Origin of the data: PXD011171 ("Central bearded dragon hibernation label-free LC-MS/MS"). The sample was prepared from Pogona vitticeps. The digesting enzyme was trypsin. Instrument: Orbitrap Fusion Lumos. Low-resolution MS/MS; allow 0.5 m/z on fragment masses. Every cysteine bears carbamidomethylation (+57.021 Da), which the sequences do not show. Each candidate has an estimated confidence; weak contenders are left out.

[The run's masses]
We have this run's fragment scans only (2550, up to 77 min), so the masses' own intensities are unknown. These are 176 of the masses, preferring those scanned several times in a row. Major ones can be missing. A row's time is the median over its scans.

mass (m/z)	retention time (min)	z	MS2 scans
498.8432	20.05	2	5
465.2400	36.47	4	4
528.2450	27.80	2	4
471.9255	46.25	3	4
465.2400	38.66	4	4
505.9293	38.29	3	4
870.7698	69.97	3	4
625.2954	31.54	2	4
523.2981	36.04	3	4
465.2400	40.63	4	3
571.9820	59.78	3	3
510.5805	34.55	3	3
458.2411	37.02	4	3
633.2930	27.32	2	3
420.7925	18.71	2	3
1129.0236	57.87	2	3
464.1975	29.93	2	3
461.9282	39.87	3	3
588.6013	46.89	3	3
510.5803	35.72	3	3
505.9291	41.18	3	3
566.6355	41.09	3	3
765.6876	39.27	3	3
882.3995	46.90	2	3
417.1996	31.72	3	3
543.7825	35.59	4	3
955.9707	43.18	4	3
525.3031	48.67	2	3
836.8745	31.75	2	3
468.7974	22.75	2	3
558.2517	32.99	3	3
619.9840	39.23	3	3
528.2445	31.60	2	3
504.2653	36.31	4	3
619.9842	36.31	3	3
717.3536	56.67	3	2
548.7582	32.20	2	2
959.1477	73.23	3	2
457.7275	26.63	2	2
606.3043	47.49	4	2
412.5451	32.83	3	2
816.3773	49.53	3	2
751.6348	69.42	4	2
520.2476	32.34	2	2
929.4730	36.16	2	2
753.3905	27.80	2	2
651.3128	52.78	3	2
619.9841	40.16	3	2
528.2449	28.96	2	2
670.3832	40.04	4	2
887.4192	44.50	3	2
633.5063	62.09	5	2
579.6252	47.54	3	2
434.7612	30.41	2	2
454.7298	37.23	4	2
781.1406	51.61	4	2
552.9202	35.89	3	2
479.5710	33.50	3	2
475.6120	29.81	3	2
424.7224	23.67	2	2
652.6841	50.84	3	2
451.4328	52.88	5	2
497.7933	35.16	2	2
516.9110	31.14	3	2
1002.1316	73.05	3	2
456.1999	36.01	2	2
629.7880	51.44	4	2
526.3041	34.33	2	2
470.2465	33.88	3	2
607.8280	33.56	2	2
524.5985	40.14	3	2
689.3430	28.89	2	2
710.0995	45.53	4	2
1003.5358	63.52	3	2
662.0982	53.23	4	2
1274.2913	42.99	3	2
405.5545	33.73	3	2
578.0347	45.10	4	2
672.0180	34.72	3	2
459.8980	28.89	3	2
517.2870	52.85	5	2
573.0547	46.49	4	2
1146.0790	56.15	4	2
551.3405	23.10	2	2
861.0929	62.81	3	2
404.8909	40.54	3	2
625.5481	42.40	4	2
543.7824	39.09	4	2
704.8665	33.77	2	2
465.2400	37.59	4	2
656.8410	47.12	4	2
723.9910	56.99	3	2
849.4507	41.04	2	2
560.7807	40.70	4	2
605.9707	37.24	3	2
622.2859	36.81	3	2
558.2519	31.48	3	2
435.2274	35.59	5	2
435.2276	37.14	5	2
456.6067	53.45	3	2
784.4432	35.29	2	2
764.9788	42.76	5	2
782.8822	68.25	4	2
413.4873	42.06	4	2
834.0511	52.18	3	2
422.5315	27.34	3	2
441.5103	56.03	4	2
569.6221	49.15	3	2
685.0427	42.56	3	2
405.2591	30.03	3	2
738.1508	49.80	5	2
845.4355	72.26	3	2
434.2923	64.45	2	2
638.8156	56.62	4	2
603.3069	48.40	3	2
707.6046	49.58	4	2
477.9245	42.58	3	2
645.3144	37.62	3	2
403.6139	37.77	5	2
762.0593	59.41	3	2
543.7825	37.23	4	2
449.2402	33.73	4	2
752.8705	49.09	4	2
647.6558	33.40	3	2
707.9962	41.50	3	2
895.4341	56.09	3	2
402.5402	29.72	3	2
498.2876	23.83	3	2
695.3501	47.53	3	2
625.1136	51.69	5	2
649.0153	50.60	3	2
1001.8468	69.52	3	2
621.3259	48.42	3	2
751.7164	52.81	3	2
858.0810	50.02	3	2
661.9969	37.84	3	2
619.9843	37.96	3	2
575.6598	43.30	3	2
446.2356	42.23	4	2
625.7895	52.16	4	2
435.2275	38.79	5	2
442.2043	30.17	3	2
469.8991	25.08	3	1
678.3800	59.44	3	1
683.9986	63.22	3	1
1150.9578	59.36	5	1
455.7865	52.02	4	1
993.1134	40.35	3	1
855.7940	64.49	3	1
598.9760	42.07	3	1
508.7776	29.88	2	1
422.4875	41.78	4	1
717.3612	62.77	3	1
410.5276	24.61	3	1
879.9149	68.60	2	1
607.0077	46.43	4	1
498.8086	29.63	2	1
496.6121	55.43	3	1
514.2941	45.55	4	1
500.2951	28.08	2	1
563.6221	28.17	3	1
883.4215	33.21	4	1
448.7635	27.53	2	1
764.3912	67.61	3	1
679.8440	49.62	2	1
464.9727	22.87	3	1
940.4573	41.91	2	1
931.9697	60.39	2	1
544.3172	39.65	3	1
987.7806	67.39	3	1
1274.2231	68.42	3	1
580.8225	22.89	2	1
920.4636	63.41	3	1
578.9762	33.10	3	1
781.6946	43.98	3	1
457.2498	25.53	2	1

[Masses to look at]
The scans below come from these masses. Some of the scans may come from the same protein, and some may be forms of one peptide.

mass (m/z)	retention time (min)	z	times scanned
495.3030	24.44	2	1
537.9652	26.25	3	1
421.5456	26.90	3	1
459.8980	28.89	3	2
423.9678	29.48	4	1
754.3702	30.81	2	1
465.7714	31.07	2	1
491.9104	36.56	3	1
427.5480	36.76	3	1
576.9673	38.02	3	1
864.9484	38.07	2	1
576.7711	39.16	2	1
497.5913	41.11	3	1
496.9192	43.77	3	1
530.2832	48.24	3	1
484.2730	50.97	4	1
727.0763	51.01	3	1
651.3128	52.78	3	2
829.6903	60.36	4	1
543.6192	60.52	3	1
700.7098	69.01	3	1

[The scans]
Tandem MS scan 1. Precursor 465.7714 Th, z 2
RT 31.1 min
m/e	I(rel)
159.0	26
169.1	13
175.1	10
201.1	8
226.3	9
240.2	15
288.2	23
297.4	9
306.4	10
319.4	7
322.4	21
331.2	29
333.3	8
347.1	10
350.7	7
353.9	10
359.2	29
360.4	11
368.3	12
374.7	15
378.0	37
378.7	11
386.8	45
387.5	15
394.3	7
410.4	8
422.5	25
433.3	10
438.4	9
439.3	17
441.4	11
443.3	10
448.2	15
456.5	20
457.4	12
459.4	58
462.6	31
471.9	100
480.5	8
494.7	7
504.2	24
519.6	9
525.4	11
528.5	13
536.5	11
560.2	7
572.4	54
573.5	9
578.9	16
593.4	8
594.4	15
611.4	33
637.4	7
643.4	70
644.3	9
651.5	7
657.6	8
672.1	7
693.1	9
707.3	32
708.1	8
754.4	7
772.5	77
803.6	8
Top hit: SAEAIKGVR (0.99)
Protein: Myosin-4-like (LOC110075078, A0A6J0SZ37)
Labelled peaks:
y7 772.5
y6 643.4
y4 459.4
y5 572.4
y7++ 386.8
b4 359.2
y3 331.2
b2 159.0
y8++ 422.5
b3 288.2
y6++ 322.4
y1 175.1
y5 isotope 573.5
y6 isotope 644.3
y7-H2O 754.4

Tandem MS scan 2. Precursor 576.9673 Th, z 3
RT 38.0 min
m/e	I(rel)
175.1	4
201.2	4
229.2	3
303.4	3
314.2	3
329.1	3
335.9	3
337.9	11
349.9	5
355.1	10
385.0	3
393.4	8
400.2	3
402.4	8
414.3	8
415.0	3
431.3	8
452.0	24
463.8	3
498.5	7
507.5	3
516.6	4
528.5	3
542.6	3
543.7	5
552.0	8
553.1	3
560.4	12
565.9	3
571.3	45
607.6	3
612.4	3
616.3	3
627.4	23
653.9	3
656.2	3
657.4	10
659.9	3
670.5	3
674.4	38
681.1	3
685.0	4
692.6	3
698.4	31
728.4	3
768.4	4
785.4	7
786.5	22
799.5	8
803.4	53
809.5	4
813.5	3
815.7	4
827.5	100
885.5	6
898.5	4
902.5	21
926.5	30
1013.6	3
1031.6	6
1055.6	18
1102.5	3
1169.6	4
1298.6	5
Top hit: VRELEAEVENEQKR (0.99)
Protein: a variant or close relative of Myosin-4-like (LOC110075078, A0A6J0SZ37)
Labelled peaks:
b7 827.5
y6 803.4
p-H2O+++ 571.3
y5 674.4
b6 698.4
b8 926.5
y7++ 452.0
b5 627.4
y6-NH3 786.5
y7 902.5
b9 1055.6
y4 560.4
y5++ 337.9
y5-NH3 657.4
y6++ 402.4
y9++ 552.0
y3 431.3
y6-H2O 785.4
y7-NH3 885.5
y8 1031.6
b6++ 349.9
b11 1298.6
y1 175.1
b10 1169.6
b7-H2O 809.5
b8++ 463.8
y2 303.4
b5++ 314.2
b9++ 528.5
y10++ 616.3
y9 1102.5

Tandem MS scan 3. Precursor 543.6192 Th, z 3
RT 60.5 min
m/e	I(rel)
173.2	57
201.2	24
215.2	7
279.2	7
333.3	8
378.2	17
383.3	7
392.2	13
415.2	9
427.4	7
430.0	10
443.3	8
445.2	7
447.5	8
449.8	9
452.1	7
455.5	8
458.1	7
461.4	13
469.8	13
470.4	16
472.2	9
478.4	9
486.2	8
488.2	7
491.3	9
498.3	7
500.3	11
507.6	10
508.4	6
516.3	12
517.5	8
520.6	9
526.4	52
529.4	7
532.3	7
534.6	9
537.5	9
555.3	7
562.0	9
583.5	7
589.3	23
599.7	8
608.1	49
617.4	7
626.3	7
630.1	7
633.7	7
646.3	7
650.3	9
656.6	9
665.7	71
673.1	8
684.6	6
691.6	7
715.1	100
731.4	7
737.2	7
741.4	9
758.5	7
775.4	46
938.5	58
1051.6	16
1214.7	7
Top hit: SLVDYLYWQKASR (0.99)
Protein: Leiomodin-3 (LMOD3, A0A6J0U979)
Labelled peaks:
y11++ 715.1
y10++ 665.7
y7 938.5
a2 173.2
y8++ 526.4
y9++ 608.1
y6 775.4
b2 201.2
y5 589.3
y8 1051.6
y7++ 469.8
y4 or y7-NH3++ 461.4
b8++ 520.6
b4 415.2
y3 333.3
y4-H2O 443.3
y9 1214.7
b11++ 684.6

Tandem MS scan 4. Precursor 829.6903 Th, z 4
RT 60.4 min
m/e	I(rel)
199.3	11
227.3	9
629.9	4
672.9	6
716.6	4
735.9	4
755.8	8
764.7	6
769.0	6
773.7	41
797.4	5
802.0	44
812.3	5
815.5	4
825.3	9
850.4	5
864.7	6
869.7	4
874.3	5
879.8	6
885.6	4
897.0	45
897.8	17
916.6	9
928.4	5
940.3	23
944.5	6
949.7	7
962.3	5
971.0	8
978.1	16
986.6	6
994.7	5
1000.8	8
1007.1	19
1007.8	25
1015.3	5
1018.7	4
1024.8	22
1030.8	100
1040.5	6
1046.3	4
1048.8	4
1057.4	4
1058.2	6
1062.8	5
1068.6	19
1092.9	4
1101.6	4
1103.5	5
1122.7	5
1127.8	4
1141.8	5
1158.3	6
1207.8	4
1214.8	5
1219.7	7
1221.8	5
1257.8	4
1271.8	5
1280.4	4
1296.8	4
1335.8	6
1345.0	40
Top hit: ILASDKPYILADELRRELPPEQAQYCVK (0.99)
Protein: a variant or close relative of Alpha-actinin-3 (ACTN3, A0A6J0V847)
Labelled peaks:
y26+++ 1030.8
y22+++ 897.0
y22++ 1345.0
y27+++ 1068.6
y25+++ 1007.1
y24+++ 978.1
a2 199.3
p-H2O++++ 825.3
b2 227.3
b24+++ 916.6
b25+++ 971.0
y10 1219.7
y19++ 1158.3
y20++ 1214.8
y9 1122.7
y18++ 1101.6

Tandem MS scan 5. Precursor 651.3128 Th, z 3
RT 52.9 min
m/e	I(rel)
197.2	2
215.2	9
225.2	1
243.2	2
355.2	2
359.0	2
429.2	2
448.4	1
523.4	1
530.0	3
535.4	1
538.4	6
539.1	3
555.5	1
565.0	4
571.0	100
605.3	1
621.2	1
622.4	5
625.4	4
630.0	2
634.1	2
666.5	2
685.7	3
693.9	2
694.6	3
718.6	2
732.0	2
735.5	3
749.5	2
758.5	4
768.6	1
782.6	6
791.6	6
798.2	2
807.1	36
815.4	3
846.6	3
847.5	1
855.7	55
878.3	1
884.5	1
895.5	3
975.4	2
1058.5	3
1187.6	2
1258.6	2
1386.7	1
Top hit: ELPPEQAEYCISRMTK (0.99)
Protein: Alpha-actinin-3 (ACTN3, A0A6J0V847)
Labelled peaks:
y14+++ 571.0
y14++ 855.7
y13++ 807.1
a2 215.2
y5 622.4
y12++ 758.5
y6 735.5
y14-H2O++ 846.6
y7 895.5
y8 1058.5
y8++ 530.0
b2 243.2
y10 1258.6
y10++ 630.0
y9 1187.6
y11 1386.7

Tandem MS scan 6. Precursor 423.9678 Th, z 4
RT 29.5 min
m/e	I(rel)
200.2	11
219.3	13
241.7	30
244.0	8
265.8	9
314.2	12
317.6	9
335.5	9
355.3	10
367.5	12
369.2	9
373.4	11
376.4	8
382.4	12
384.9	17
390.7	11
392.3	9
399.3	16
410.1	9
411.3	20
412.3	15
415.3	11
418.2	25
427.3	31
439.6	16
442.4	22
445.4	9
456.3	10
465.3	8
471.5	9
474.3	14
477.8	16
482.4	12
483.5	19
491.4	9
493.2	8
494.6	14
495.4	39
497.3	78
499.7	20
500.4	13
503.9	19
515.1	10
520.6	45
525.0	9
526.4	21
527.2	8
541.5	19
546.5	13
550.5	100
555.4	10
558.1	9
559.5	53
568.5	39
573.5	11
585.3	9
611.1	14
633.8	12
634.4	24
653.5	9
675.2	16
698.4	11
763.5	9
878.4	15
Top hit: GKQIMEQDEHPRPK (0.99)
Protein: 3-ketoacyl-CoA thiolase, mitochondrial (ACAA2, A0A6J0VCB2)
Labelled peaks:
y4 497.3
y9-H2O++ 559.5
y9++ 568.5
b4 427.3
y5 634.4
y8++ 503.9
y7++ 439.6
y7 878.4
b3 314.2
y10++ 633.8
y6 763.5
y2 244.0

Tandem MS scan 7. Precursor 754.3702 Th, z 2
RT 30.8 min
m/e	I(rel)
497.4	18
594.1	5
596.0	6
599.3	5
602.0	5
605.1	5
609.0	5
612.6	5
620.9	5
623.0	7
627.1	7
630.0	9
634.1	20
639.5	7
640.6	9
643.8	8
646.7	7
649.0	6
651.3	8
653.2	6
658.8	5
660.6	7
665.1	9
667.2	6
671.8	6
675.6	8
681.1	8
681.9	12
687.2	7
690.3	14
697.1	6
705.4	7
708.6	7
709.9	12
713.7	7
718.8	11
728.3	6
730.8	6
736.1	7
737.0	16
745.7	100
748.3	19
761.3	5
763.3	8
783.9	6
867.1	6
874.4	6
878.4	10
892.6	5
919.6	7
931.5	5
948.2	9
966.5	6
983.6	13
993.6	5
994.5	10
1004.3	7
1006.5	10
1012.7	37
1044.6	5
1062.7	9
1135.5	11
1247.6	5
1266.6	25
Compared with scan 6, this peptide measures about 185.12 Da lighter. Shared peaks include that scan's y4, y6 and y7.
Top hit: QIMEQDEHPRPK (0.99)
Protein: 3-ketoacyl-CoA thiolase, mitochondrial (ACAA2, A0A6J0VCB2)
Labelled peaks:
p-H2O++ 745.7
y10 1266.6
y5 or y10++ 634.1
y4 497.4
y11++ 690.3
y9 1135.5
y7 878.4
y8 1006.5
b8-NH3 994.5
y6 763.3
b6-NH3 728.3
b7 874.4
b10-NH3 1247.6

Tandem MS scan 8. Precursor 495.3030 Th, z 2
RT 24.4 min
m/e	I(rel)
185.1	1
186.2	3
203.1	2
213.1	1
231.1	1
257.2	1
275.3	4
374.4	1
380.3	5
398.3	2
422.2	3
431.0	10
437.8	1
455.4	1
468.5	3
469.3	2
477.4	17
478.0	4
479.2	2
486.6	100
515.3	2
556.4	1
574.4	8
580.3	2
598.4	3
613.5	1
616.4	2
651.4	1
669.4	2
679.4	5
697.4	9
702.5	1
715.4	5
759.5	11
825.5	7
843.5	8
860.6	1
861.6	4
Top hit: ETGKVTVKK (0.99)
Protein: Myosin-4-like (LOC110075078, A0A6J0SZ37)
Labelled peaks:
p-H2O++ 486.6
y7 759.5
y8++ 431.0
b7-H2O 697.4
y5 574.4
b8 843.5
b8-H2O 825.5
b7 715.4
y7++ 380.3
y2 275.3
b6-H2O 598.4
b5 515.3
b6 616.4

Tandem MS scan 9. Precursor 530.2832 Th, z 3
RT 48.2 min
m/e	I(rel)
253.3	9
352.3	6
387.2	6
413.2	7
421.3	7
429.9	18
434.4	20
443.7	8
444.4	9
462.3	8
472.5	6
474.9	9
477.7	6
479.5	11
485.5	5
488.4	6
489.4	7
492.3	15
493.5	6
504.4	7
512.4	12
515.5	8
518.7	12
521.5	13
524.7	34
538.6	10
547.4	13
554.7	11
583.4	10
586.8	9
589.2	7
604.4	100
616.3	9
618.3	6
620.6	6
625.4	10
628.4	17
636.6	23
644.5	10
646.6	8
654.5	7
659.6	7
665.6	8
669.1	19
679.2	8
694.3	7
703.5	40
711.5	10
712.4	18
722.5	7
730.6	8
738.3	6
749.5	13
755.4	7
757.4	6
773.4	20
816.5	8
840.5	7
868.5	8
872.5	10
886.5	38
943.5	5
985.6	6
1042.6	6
Top hit: KKEEEELVGLMQR (0.99)
Protein: Troponin T, slow skeletal muscle (TNNT1, A0ABM5GQ14)
Labelled peaks:
y5 604.4
y6 703.5
b7 886.5
p-H2O+++ 524.7
y3 434.4
b6 773.4
b11+++ 429.9
y4 547.4
b7++ 443.7
b4 515.5
y7 816.5
b6-H2O 755.4
b6++ 387.2
b9 1042.6
b8 985.6
y6++ 352.3

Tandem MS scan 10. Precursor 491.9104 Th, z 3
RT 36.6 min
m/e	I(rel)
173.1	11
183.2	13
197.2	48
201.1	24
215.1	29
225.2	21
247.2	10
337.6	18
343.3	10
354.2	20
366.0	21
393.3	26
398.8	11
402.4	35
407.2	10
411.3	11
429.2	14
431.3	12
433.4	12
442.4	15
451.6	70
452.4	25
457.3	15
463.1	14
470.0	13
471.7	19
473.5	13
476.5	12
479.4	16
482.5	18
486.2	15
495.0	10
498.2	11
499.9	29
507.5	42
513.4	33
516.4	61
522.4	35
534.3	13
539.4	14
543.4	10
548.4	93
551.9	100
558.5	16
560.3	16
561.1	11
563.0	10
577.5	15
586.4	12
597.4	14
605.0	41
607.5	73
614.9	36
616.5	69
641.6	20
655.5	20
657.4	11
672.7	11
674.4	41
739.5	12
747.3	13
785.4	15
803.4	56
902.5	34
Compared with scan 2, the neutral mass is about 255.17 Da lighter. Shared peaks include scan 2's y4, y5, y6, y6++, y7, y7++, y9++ and y10++.
Top hit: ELEAEVENEQKR (0.99)
Protein: a variant or close relative of Myosin-4-like (LOC110075078, A0A6J0SZ37)
Labelled peaks:
y9++ 551.9
y7++ 451.6
y10++ 616.5
y8++ 516.4
y6 803.4
y5 674.4
b9++ 522.4
y6++ 402.4
y7 902.5
b9-H2O++ 513.4
a2 215.1
b2-H2O 225.2
b3-H2O 354.2
y4 560.3
p-H2O+++ 486.2
b10++ 586.4
y3 431.3

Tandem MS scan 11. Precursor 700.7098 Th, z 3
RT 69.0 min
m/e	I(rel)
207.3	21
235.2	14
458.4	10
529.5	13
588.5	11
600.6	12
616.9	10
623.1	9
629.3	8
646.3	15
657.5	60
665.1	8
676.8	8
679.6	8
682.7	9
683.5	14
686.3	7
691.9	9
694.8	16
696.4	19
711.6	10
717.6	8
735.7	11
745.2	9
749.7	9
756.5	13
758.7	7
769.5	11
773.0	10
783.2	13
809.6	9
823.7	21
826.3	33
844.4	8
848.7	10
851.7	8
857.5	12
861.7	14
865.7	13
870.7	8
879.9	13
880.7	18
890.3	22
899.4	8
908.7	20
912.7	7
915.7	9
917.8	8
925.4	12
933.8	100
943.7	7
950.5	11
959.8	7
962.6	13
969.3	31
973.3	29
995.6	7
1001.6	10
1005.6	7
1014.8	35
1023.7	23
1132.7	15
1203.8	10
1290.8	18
Top hit: YASGASCLSAGLNLFKLSKL (0.99)
Protein: Kelch-like protein 41 (KLHL41, A0A6J0TDN0)
Labelled peaks:
y18++ 933.8
y15++ 826.3
y19++ 969.3
y17++ 890.3
a2 207.3
y12 1290.8
p-H2O+++ 694.8
y10 1132.7
b2 235.2
b14++ 683.5
y16++ 861.7
y8 962.6
b10-H2O 950.5
y6 735.7
y5 588.5
y7 848.7
y11 1203.8
y6-H2O 717.6

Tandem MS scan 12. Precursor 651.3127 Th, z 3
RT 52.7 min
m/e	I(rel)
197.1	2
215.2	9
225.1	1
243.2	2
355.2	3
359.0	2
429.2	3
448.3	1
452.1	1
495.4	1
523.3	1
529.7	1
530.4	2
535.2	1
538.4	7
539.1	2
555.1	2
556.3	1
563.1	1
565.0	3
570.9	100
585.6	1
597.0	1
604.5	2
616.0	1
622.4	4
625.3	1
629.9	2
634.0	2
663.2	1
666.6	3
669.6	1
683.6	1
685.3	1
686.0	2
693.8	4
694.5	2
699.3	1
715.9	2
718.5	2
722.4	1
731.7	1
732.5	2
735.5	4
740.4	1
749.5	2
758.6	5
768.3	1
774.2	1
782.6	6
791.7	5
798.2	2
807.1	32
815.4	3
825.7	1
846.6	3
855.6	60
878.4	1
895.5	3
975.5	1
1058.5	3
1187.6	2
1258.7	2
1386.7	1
Same precursor as scan 5 and at about the same time. Recurring here: that scan's y7, y8, y9, y11, y12++, y13++, y14++ and y14+++.
Top hit: ELPPEQAEYCISRMTK (0.99)
Protein: Alpha-actinin-3 (ACTN3, A0A6J0V847)
Labelled peaks:
y14+++ 570.9
y14++ 855.6
y13++ 807.1
a2 215.2
y12++ 758.6
y5 622.4
y11++ 693.8
y6 735.5
y7 895.5
y14-H2O++ 846.6
y8 1058.5
b2 243.2
y6-NH3 718.5
y12-H2O++ 749.5
y9 1187.6
y11 1386.7

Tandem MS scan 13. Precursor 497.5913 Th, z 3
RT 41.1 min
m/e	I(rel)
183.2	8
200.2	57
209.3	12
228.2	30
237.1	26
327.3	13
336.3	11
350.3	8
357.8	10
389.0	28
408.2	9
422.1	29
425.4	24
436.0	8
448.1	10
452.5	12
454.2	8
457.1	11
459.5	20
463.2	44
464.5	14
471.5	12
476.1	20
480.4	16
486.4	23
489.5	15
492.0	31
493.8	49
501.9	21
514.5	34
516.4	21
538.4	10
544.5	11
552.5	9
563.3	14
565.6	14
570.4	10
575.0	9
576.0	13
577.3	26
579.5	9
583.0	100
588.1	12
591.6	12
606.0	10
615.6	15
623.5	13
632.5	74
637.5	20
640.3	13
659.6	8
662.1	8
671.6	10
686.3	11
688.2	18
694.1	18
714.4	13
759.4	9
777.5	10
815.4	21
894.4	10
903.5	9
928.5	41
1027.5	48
Top hit: NLVHVITHGEEKD (0.99)
Protein: Myosin regulatory light chain 2, ventricular/cardiac muscle isoform (MYL2, A0A6J0UGP0)
Labelled peaks:
y10++ 583.0
y11++ 632.5
a2 200.2
y9 1027.5
y8 928.5
y9++ 514.5
b2 228.2
y5 577.3
b9++ 486.4
y7 815.4
b11++ 615.6
b5 563.3
b3 327.3
y6 714.4
y6++ 357.8
b7 777.5
y7++ 408.2

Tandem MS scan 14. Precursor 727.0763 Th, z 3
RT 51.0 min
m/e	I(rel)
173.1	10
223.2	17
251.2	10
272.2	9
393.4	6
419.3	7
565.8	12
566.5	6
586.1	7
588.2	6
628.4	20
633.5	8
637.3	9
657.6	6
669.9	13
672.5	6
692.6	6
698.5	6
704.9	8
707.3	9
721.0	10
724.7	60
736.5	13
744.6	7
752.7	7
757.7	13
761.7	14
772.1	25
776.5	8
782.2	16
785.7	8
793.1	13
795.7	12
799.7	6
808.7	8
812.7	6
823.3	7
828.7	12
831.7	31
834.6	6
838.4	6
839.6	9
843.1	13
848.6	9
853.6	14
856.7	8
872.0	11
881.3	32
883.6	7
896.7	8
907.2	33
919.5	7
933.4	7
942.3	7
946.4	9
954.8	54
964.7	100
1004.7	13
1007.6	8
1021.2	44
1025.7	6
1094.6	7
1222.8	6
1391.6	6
Top hit: TAVFVVDPKQSFVKGTIQSK (0.99)
Protein: a variant or close relative of Myosin-4-like (LOC110075078, A0A6J0SZ37)
Labelled peaks:
b18-H2O++ 964.7
y13++ 724.7
y17++ 954.8
y16++ 881.3
y15++ 831.7
y14++ 782.2
y7 761.7
y18+++ 669.9
y16-H2O++ 872.0
b2 173.1
p-H2O+++ 721.0
b3 272.2
y6 633.5
y9 1007.6
y7-NH3 744.6
y10 1094.6
b4 419.3
y11 1222.8

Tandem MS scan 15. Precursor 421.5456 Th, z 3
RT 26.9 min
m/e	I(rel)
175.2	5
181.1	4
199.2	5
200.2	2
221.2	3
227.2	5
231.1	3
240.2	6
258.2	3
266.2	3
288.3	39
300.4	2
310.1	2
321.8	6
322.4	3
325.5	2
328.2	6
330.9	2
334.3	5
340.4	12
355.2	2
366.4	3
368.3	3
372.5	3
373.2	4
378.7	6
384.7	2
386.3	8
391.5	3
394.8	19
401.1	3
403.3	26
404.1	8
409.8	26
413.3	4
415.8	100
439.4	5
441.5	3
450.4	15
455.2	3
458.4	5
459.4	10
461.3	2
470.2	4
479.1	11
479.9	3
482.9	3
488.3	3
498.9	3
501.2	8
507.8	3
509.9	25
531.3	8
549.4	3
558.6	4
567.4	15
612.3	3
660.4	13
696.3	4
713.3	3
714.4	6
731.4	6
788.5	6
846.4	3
Top hit: EDTEKEKDLR (0.99)
Protein: Troponin I, fast skeletal muscle (TNNI2, A0ABM5F8N1)
Labelled peaks:
p-H2O+++ 415.8
y2 288.3
y3 403.3
y8++ 509.9
y6++ 394.8
y7-H2O++ 450.4
y9++ 567.4
y5 660.4
y8+++ 340.4
y7++ 459.4
y4 531.3
y6 788.5
b6-H2O 714.4
b3-H2O 328.2
y1 175.2

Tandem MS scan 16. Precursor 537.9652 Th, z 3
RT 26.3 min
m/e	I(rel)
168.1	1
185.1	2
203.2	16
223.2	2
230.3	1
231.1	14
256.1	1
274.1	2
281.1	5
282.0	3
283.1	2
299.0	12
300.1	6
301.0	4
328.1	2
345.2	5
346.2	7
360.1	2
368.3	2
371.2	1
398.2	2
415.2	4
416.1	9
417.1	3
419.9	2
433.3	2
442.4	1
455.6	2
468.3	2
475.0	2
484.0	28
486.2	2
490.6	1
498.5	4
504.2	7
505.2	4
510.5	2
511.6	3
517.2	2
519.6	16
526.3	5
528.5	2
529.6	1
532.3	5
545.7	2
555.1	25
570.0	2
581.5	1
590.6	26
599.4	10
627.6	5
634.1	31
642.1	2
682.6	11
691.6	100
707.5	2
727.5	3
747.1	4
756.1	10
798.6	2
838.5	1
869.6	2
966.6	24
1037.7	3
Top hit: TEN(+0.98)SAAAPAAKPKRAK (0.98)
Protein: Histone H1.0 (H1-0, A0A6J0T411)
Labelled peaks:
y14++ 691.6
y13++ 634.1
y9++ 484.0
y12++ 590.6
y11++ 555.1
y9 966.6
a2 203.2
y10++ 519.6
b2 231.1
y14-H2O++ 682.6
y5 599.4
y15++ 756.1
b4-NH3 416.1
b3 346.2
b5 504.2
b4-H2O 415.2
y15-H2O++ 747.1
y6 727.5
y10 1037.7
b4-NH3 isotope 417.1
b5-H2O 486.2
y8 869.6
y7 798.6

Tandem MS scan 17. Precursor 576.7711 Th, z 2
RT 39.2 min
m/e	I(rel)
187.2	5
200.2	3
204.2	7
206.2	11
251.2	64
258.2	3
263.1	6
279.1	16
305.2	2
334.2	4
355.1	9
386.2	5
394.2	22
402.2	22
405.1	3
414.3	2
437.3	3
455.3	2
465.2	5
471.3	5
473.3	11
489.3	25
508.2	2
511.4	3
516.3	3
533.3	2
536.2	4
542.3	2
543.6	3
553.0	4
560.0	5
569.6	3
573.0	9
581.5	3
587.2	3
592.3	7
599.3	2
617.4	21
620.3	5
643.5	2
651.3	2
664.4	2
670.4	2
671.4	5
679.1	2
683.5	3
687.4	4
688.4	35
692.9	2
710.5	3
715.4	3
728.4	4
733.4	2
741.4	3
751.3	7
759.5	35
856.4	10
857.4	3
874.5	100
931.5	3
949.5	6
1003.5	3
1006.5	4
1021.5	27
Top hit: MFDAAKSPTGQ (0.99)
Protein: Troponin I, slow skeletal muscle (TNNI1, A0ABM5G6G3)
Labelled peaks:
y9 874.5
a2 251.2
y8 759.5
y7 688.4
y10 1021.5
y5 489.3
y4 402.2
b3 394.2
y6 617.4
b2 279.1
y9-H2O 856.4
y2 204.2
b7 751.3
b9 949.5
b4 465.2
y7-NH3 671.4
y5-H2O 471.3
y2-NH3 187.2
b5 536.2
b10 1006.5
a4 437.3
y10++ 511.4
y10-H2O 1003.5
b9-H2O 931.5
y8-H2O 741.4
y3 305.2
y7-H2O 670.4
b7-H2O 733.4
a5 508.2
y6-H2O 599.3
b6 664.4

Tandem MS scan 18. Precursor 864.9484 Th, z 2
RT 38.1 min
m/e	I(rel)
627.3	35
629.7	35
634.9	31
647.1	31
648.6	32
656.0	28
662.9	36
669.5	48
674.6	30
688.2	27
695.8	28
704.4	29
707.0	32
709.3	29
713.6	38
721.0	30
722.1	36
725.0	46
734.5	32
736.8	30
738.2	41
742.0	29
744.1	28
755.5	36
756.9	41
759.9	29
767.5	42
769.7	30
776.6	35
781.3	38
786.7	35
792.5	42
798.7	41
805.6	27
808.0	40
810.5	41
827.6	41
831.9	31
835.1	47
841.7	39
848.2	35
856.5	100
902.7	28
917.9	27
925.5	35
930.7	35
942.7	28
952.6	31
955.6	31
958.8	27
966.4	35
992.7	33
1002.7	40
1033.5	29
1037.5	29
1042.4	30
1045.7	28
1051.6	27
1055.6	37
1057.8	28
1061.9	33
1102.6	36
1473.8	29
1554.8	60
Same neutral mass as scan 2, at another charge and at about the same time. The peaks in common include that scan's b5, b7, b9, y5, y7 and y9.
Top hit: VRELEAEVENEQKR (0.90)
Protein: a variant or close relative of Myosin-4-like (LOC110075078, A0A6J0SZ37)
Labelled peaks:
b13 1554.8
b7 827.6
b9 1055.6
y9 1102.6
b5 627.3
y5 674.6
b9-H2O 1037.5
y12 1473.8
y7 902.7

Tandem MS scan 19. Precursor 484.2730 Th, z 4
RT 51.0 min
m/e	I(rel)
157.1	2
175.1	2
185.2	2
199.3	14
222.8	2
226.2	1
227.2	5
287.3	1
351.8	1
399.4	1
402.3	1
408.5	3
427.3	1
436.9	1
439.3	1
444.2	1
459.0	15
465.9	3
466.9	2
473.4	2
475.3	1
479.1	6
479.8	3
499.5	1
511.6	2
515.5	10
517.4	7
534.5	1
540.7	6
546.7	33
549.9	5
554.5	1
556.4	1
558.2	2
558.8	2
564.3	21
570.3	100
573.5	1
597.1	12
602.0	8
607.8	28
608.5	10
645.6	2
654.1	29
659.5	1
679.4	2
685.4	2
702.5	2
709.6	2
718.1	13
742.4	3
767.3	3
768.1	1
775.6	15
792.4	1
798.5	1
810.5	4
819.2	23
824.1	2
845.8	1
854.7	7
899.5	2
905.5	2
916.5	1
Top hit: ILASDKNYITIEELRR (0.99)
Protein: Alpha-actinin-3 (ACTN3, A0A6J0V847)
Labelled peaks:
y14+++ 570.3
y13+++ 546.7
y10++ 654.1
y15+++ or b11-H2O++ 607.8
y13++ 819.2
y14-H2O+++ or y14-NH3+++ 564.3
y12++ 775.6
y7++ 459.0
a2 199.3
y11++ 718.1
y9++ 597.1
y8++ 515.5
y14++ 854.7
y12+++ 517.4
b2 227.2
b7 742.4
y6++ 408.5
y5-NH3 685.4
y1 175.1
b8 905.5
y7-NH3 899.5

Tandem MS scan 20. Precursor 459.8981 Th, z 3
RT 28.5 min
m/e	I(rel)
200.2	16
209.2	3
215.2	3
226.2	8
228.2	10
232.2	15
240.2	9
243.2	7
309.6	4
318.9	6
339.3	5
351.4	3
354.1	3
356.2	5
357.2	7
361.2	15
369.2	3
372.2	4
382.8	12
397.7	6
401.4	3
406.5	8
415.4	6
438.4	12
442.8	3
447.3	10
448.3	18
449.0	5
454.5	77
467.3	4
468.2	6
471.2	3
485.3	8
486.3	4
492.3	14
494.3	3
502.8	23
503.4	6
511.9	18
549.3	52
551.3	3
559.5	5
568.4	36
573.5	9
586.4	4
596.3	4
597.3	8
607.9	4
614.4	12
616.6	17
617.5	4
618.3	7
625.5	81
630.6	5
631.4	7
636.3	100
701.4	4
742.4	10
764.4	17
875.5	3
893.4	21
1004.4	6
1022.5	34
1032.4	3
Top hit: KNIEEKSGMEGR (0.99)
Protein: Troponin I, fast skeletal muscle (TNNI2, A0ABM5F8N1)
Labelled peaks:
y6 636.3
y11++ 625.5
y5 549.3
y10++ 568.4
y9 1022.5
y9-H2O++ 502.8
y8 893.4
y9++ 511.9
y7 764.4
y2 232.2
y3 361.2
y4 492.3
b5 614.4
y8-H2O++ 438.4
y7++ 382.8
b6 742.4
y8++ 447.3
b7-H2O++ 406.5
b2-NH3 226.2
b4 485.3
b5-NH3 597.3
y6-H2O 618.3
b2 243.2
b4-NH3 468.2
y6++ 318.9
b7++ 415.4
y9-H2O 1004.4
b3 356.2
b3-NH3 339.3
b5-H2O 596.3
b4-H2O 467.3
a5 586.4
y8-H2O 875.5

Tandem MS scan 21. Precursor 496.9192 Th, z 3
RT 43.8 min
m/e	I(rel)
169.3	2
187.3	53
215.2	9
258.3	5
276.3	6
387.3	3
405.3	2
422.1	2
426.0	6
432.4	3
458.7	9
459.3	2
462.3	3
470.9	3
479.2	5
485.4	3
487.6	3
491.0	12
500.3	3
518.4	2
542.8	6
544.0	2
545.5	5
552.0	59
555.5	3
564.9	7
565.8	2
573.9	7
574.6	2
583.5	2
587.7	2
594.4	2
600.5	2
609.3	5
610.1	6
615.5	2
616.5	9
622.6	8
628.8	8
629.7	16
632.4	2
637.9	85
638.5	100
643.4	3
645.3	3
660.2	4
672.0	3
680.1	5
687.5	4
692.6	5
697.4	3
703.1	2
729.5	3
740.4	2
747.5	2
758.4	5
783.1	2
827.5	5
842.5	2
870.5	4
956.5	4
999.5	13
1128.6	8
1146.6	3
Top hit: DVGDWRKNIEEK (0.99)
Protein: Troponin I, fast skeletal muscle (TNNI2, A0ABM5F8N1)
Labelled peaks:
y10++ 637.9
y8++ 552.0
a2 187.3
y10-NH3++ 629.7
p-H2O+++ 491.0
b2 215.2
y7++ or y11+++ 458.7
y2 276.3
y9++ 609.3
y11++ 687.5
b6 729.5
y4-H2O 500.3
b11++ 672.0
y5 632.4
y4 518.4
y3 405.3

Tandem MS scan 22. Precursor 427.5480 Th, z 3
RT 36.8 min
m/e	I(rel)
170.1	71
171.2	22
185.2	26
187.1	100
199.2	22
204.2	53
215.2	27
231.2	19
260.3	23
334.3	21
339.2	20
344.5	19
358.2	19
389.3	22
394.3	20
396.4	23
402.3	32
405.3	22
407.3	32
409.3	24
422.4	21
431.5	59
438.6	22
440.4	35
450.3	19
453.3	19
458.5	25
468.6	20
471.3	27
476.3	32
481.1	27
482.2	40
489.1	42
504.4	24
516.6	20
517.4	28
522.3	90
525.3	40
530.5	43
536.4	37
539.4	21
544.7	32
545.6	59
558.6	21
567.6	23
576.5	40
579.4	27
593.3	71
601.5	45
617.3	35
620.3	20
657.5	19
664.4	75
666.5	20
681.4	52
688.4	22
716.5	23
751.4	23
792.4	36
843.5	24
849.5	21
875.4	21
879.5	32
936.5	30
Against scan 17, the neutral mass is about 128.09 Da heavier. Shared peaks include that scan's y2, y4, y6 and y7. Shifted by that mass: scan 17's b2 to 407.3 (b3 here), b3 to 522.3 (b4 here), b4 to 593.3 (b5 here), b5 to 664.4 (b6 here), b6 to 792.4 (b7 here).
Top hit: KMFDAAKSPTGQ (0.99)
Protein: Troponin I, slow skeletal muscle (TNNI1, A0ABM5G6G3)
Labelled peaks:
b4 522.3
b6 664.4
b5 593.3
y2 204.2
b9++ or y5 489.1
b7 792.4
y6 617.3
b8++ 440.4
y4 402.3
b8 879.5
b3 407.3
y5-H2O 471.3
b2 260.3
y7 688.4
b3-H2O 389.3
b10++ 539.4

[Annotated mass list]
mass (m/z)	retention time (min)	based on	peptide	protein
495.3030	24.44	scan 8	ETGKVTVKK	Myosin-4-like (A0A6J0SZ37)
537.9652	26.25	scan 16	TEN(+0.98)SAAAPAAKPKRAK	H1-0
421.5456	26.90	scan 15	EDTEKEKDLR	TNNI2
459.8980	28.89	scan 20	KNIEEKSGMEGR	TNNI2
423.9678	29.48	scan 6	GKQIMEQDEHPRPK	ACAA2
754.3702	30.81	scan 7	QIMEQDEHPRPK	ACAA2
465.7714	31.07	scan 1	SAEAIKGVR	Myosin-4-like (A0A6J0SZ37)
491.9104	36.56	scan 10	ELEAEVENEQKR	a variant or close relative of Myosin-4-like (A0A6J0SZ37)
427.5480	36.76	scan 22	KMFDAAKSPTGQ	TNNI1
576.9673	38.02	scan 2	VRELEAEVENEQKR	a variant or close relative of Myosin-4-like (A0A6J0SZ37)
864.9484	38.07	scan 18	VRELEAEVENEQKR	a variant or close relative of Myosin-4-like (A0A6J0SZ37)
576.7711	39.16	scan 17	MFDAAKSPTGQ	TNNI1
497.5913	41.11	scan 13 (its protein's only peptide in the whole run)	NLVHVITHGEEKD	MYL2 (rests on one peptide)
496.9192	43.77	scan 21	DVGDWRKNIEEK	TNNI2
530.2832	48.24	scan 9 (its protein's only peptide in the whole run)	KKEEEELVGLMQR	TNNT1 (rests on one peptide)
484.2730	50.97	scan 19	ILASDKNYITIEELRR	ACTN3
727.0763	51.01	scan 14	TAVFVVDPKQSFVKGTIQSK	a variant or close relative of Myosin-4-like (A0A6J0SZ37)
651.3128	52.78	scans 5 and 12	ELPPEQAEYCISRMTK	ACTN3
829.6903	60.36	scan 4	ILASDKPYILADELRRELPPEQAQYCVK	a variant or close relative of ACTN3
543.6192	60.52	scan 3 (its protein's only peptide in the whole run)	SLVDYLYWQKASR	LMOD3 (rests on one peptide)
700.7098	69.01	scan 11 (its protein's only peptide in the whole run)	YASGASCLSAGLNLFKLSKL	KLHL41 (rests on one peptide)

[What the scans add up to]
- Scans 1, 2, 8, 10, 14 and 18: 5 peptides of Myosin-4-like (LOC110075078, A0A6J0SZ37) or of its close relatives.
- Scans 4, 5, 12 and 19: 3 peptides of Alpha-actinin-3 (ACTN3, A0A6J0V847) or of its close relatives.
- Scans 6 and 7: 2 peptides of 3-ketoacyl-CoA thiolase, mitochondrial (ACAA2, A0A6J0VCB2). These scans cover residues 213-226 of its 397 residues.
- Scans 15, 20 and 21: 3 peptides of Troponin I, fast skeletal muscle (TNNI2, A0ABM5F8N1). These scans cover residues 169-196 of its 206 residues.
- Scans 17 and 22: 2 peptides of Troponin I, slow skeletal muscle (TNNI1, A0ABM5G6G3). These scans cover residues 155-166 of its 166 residues.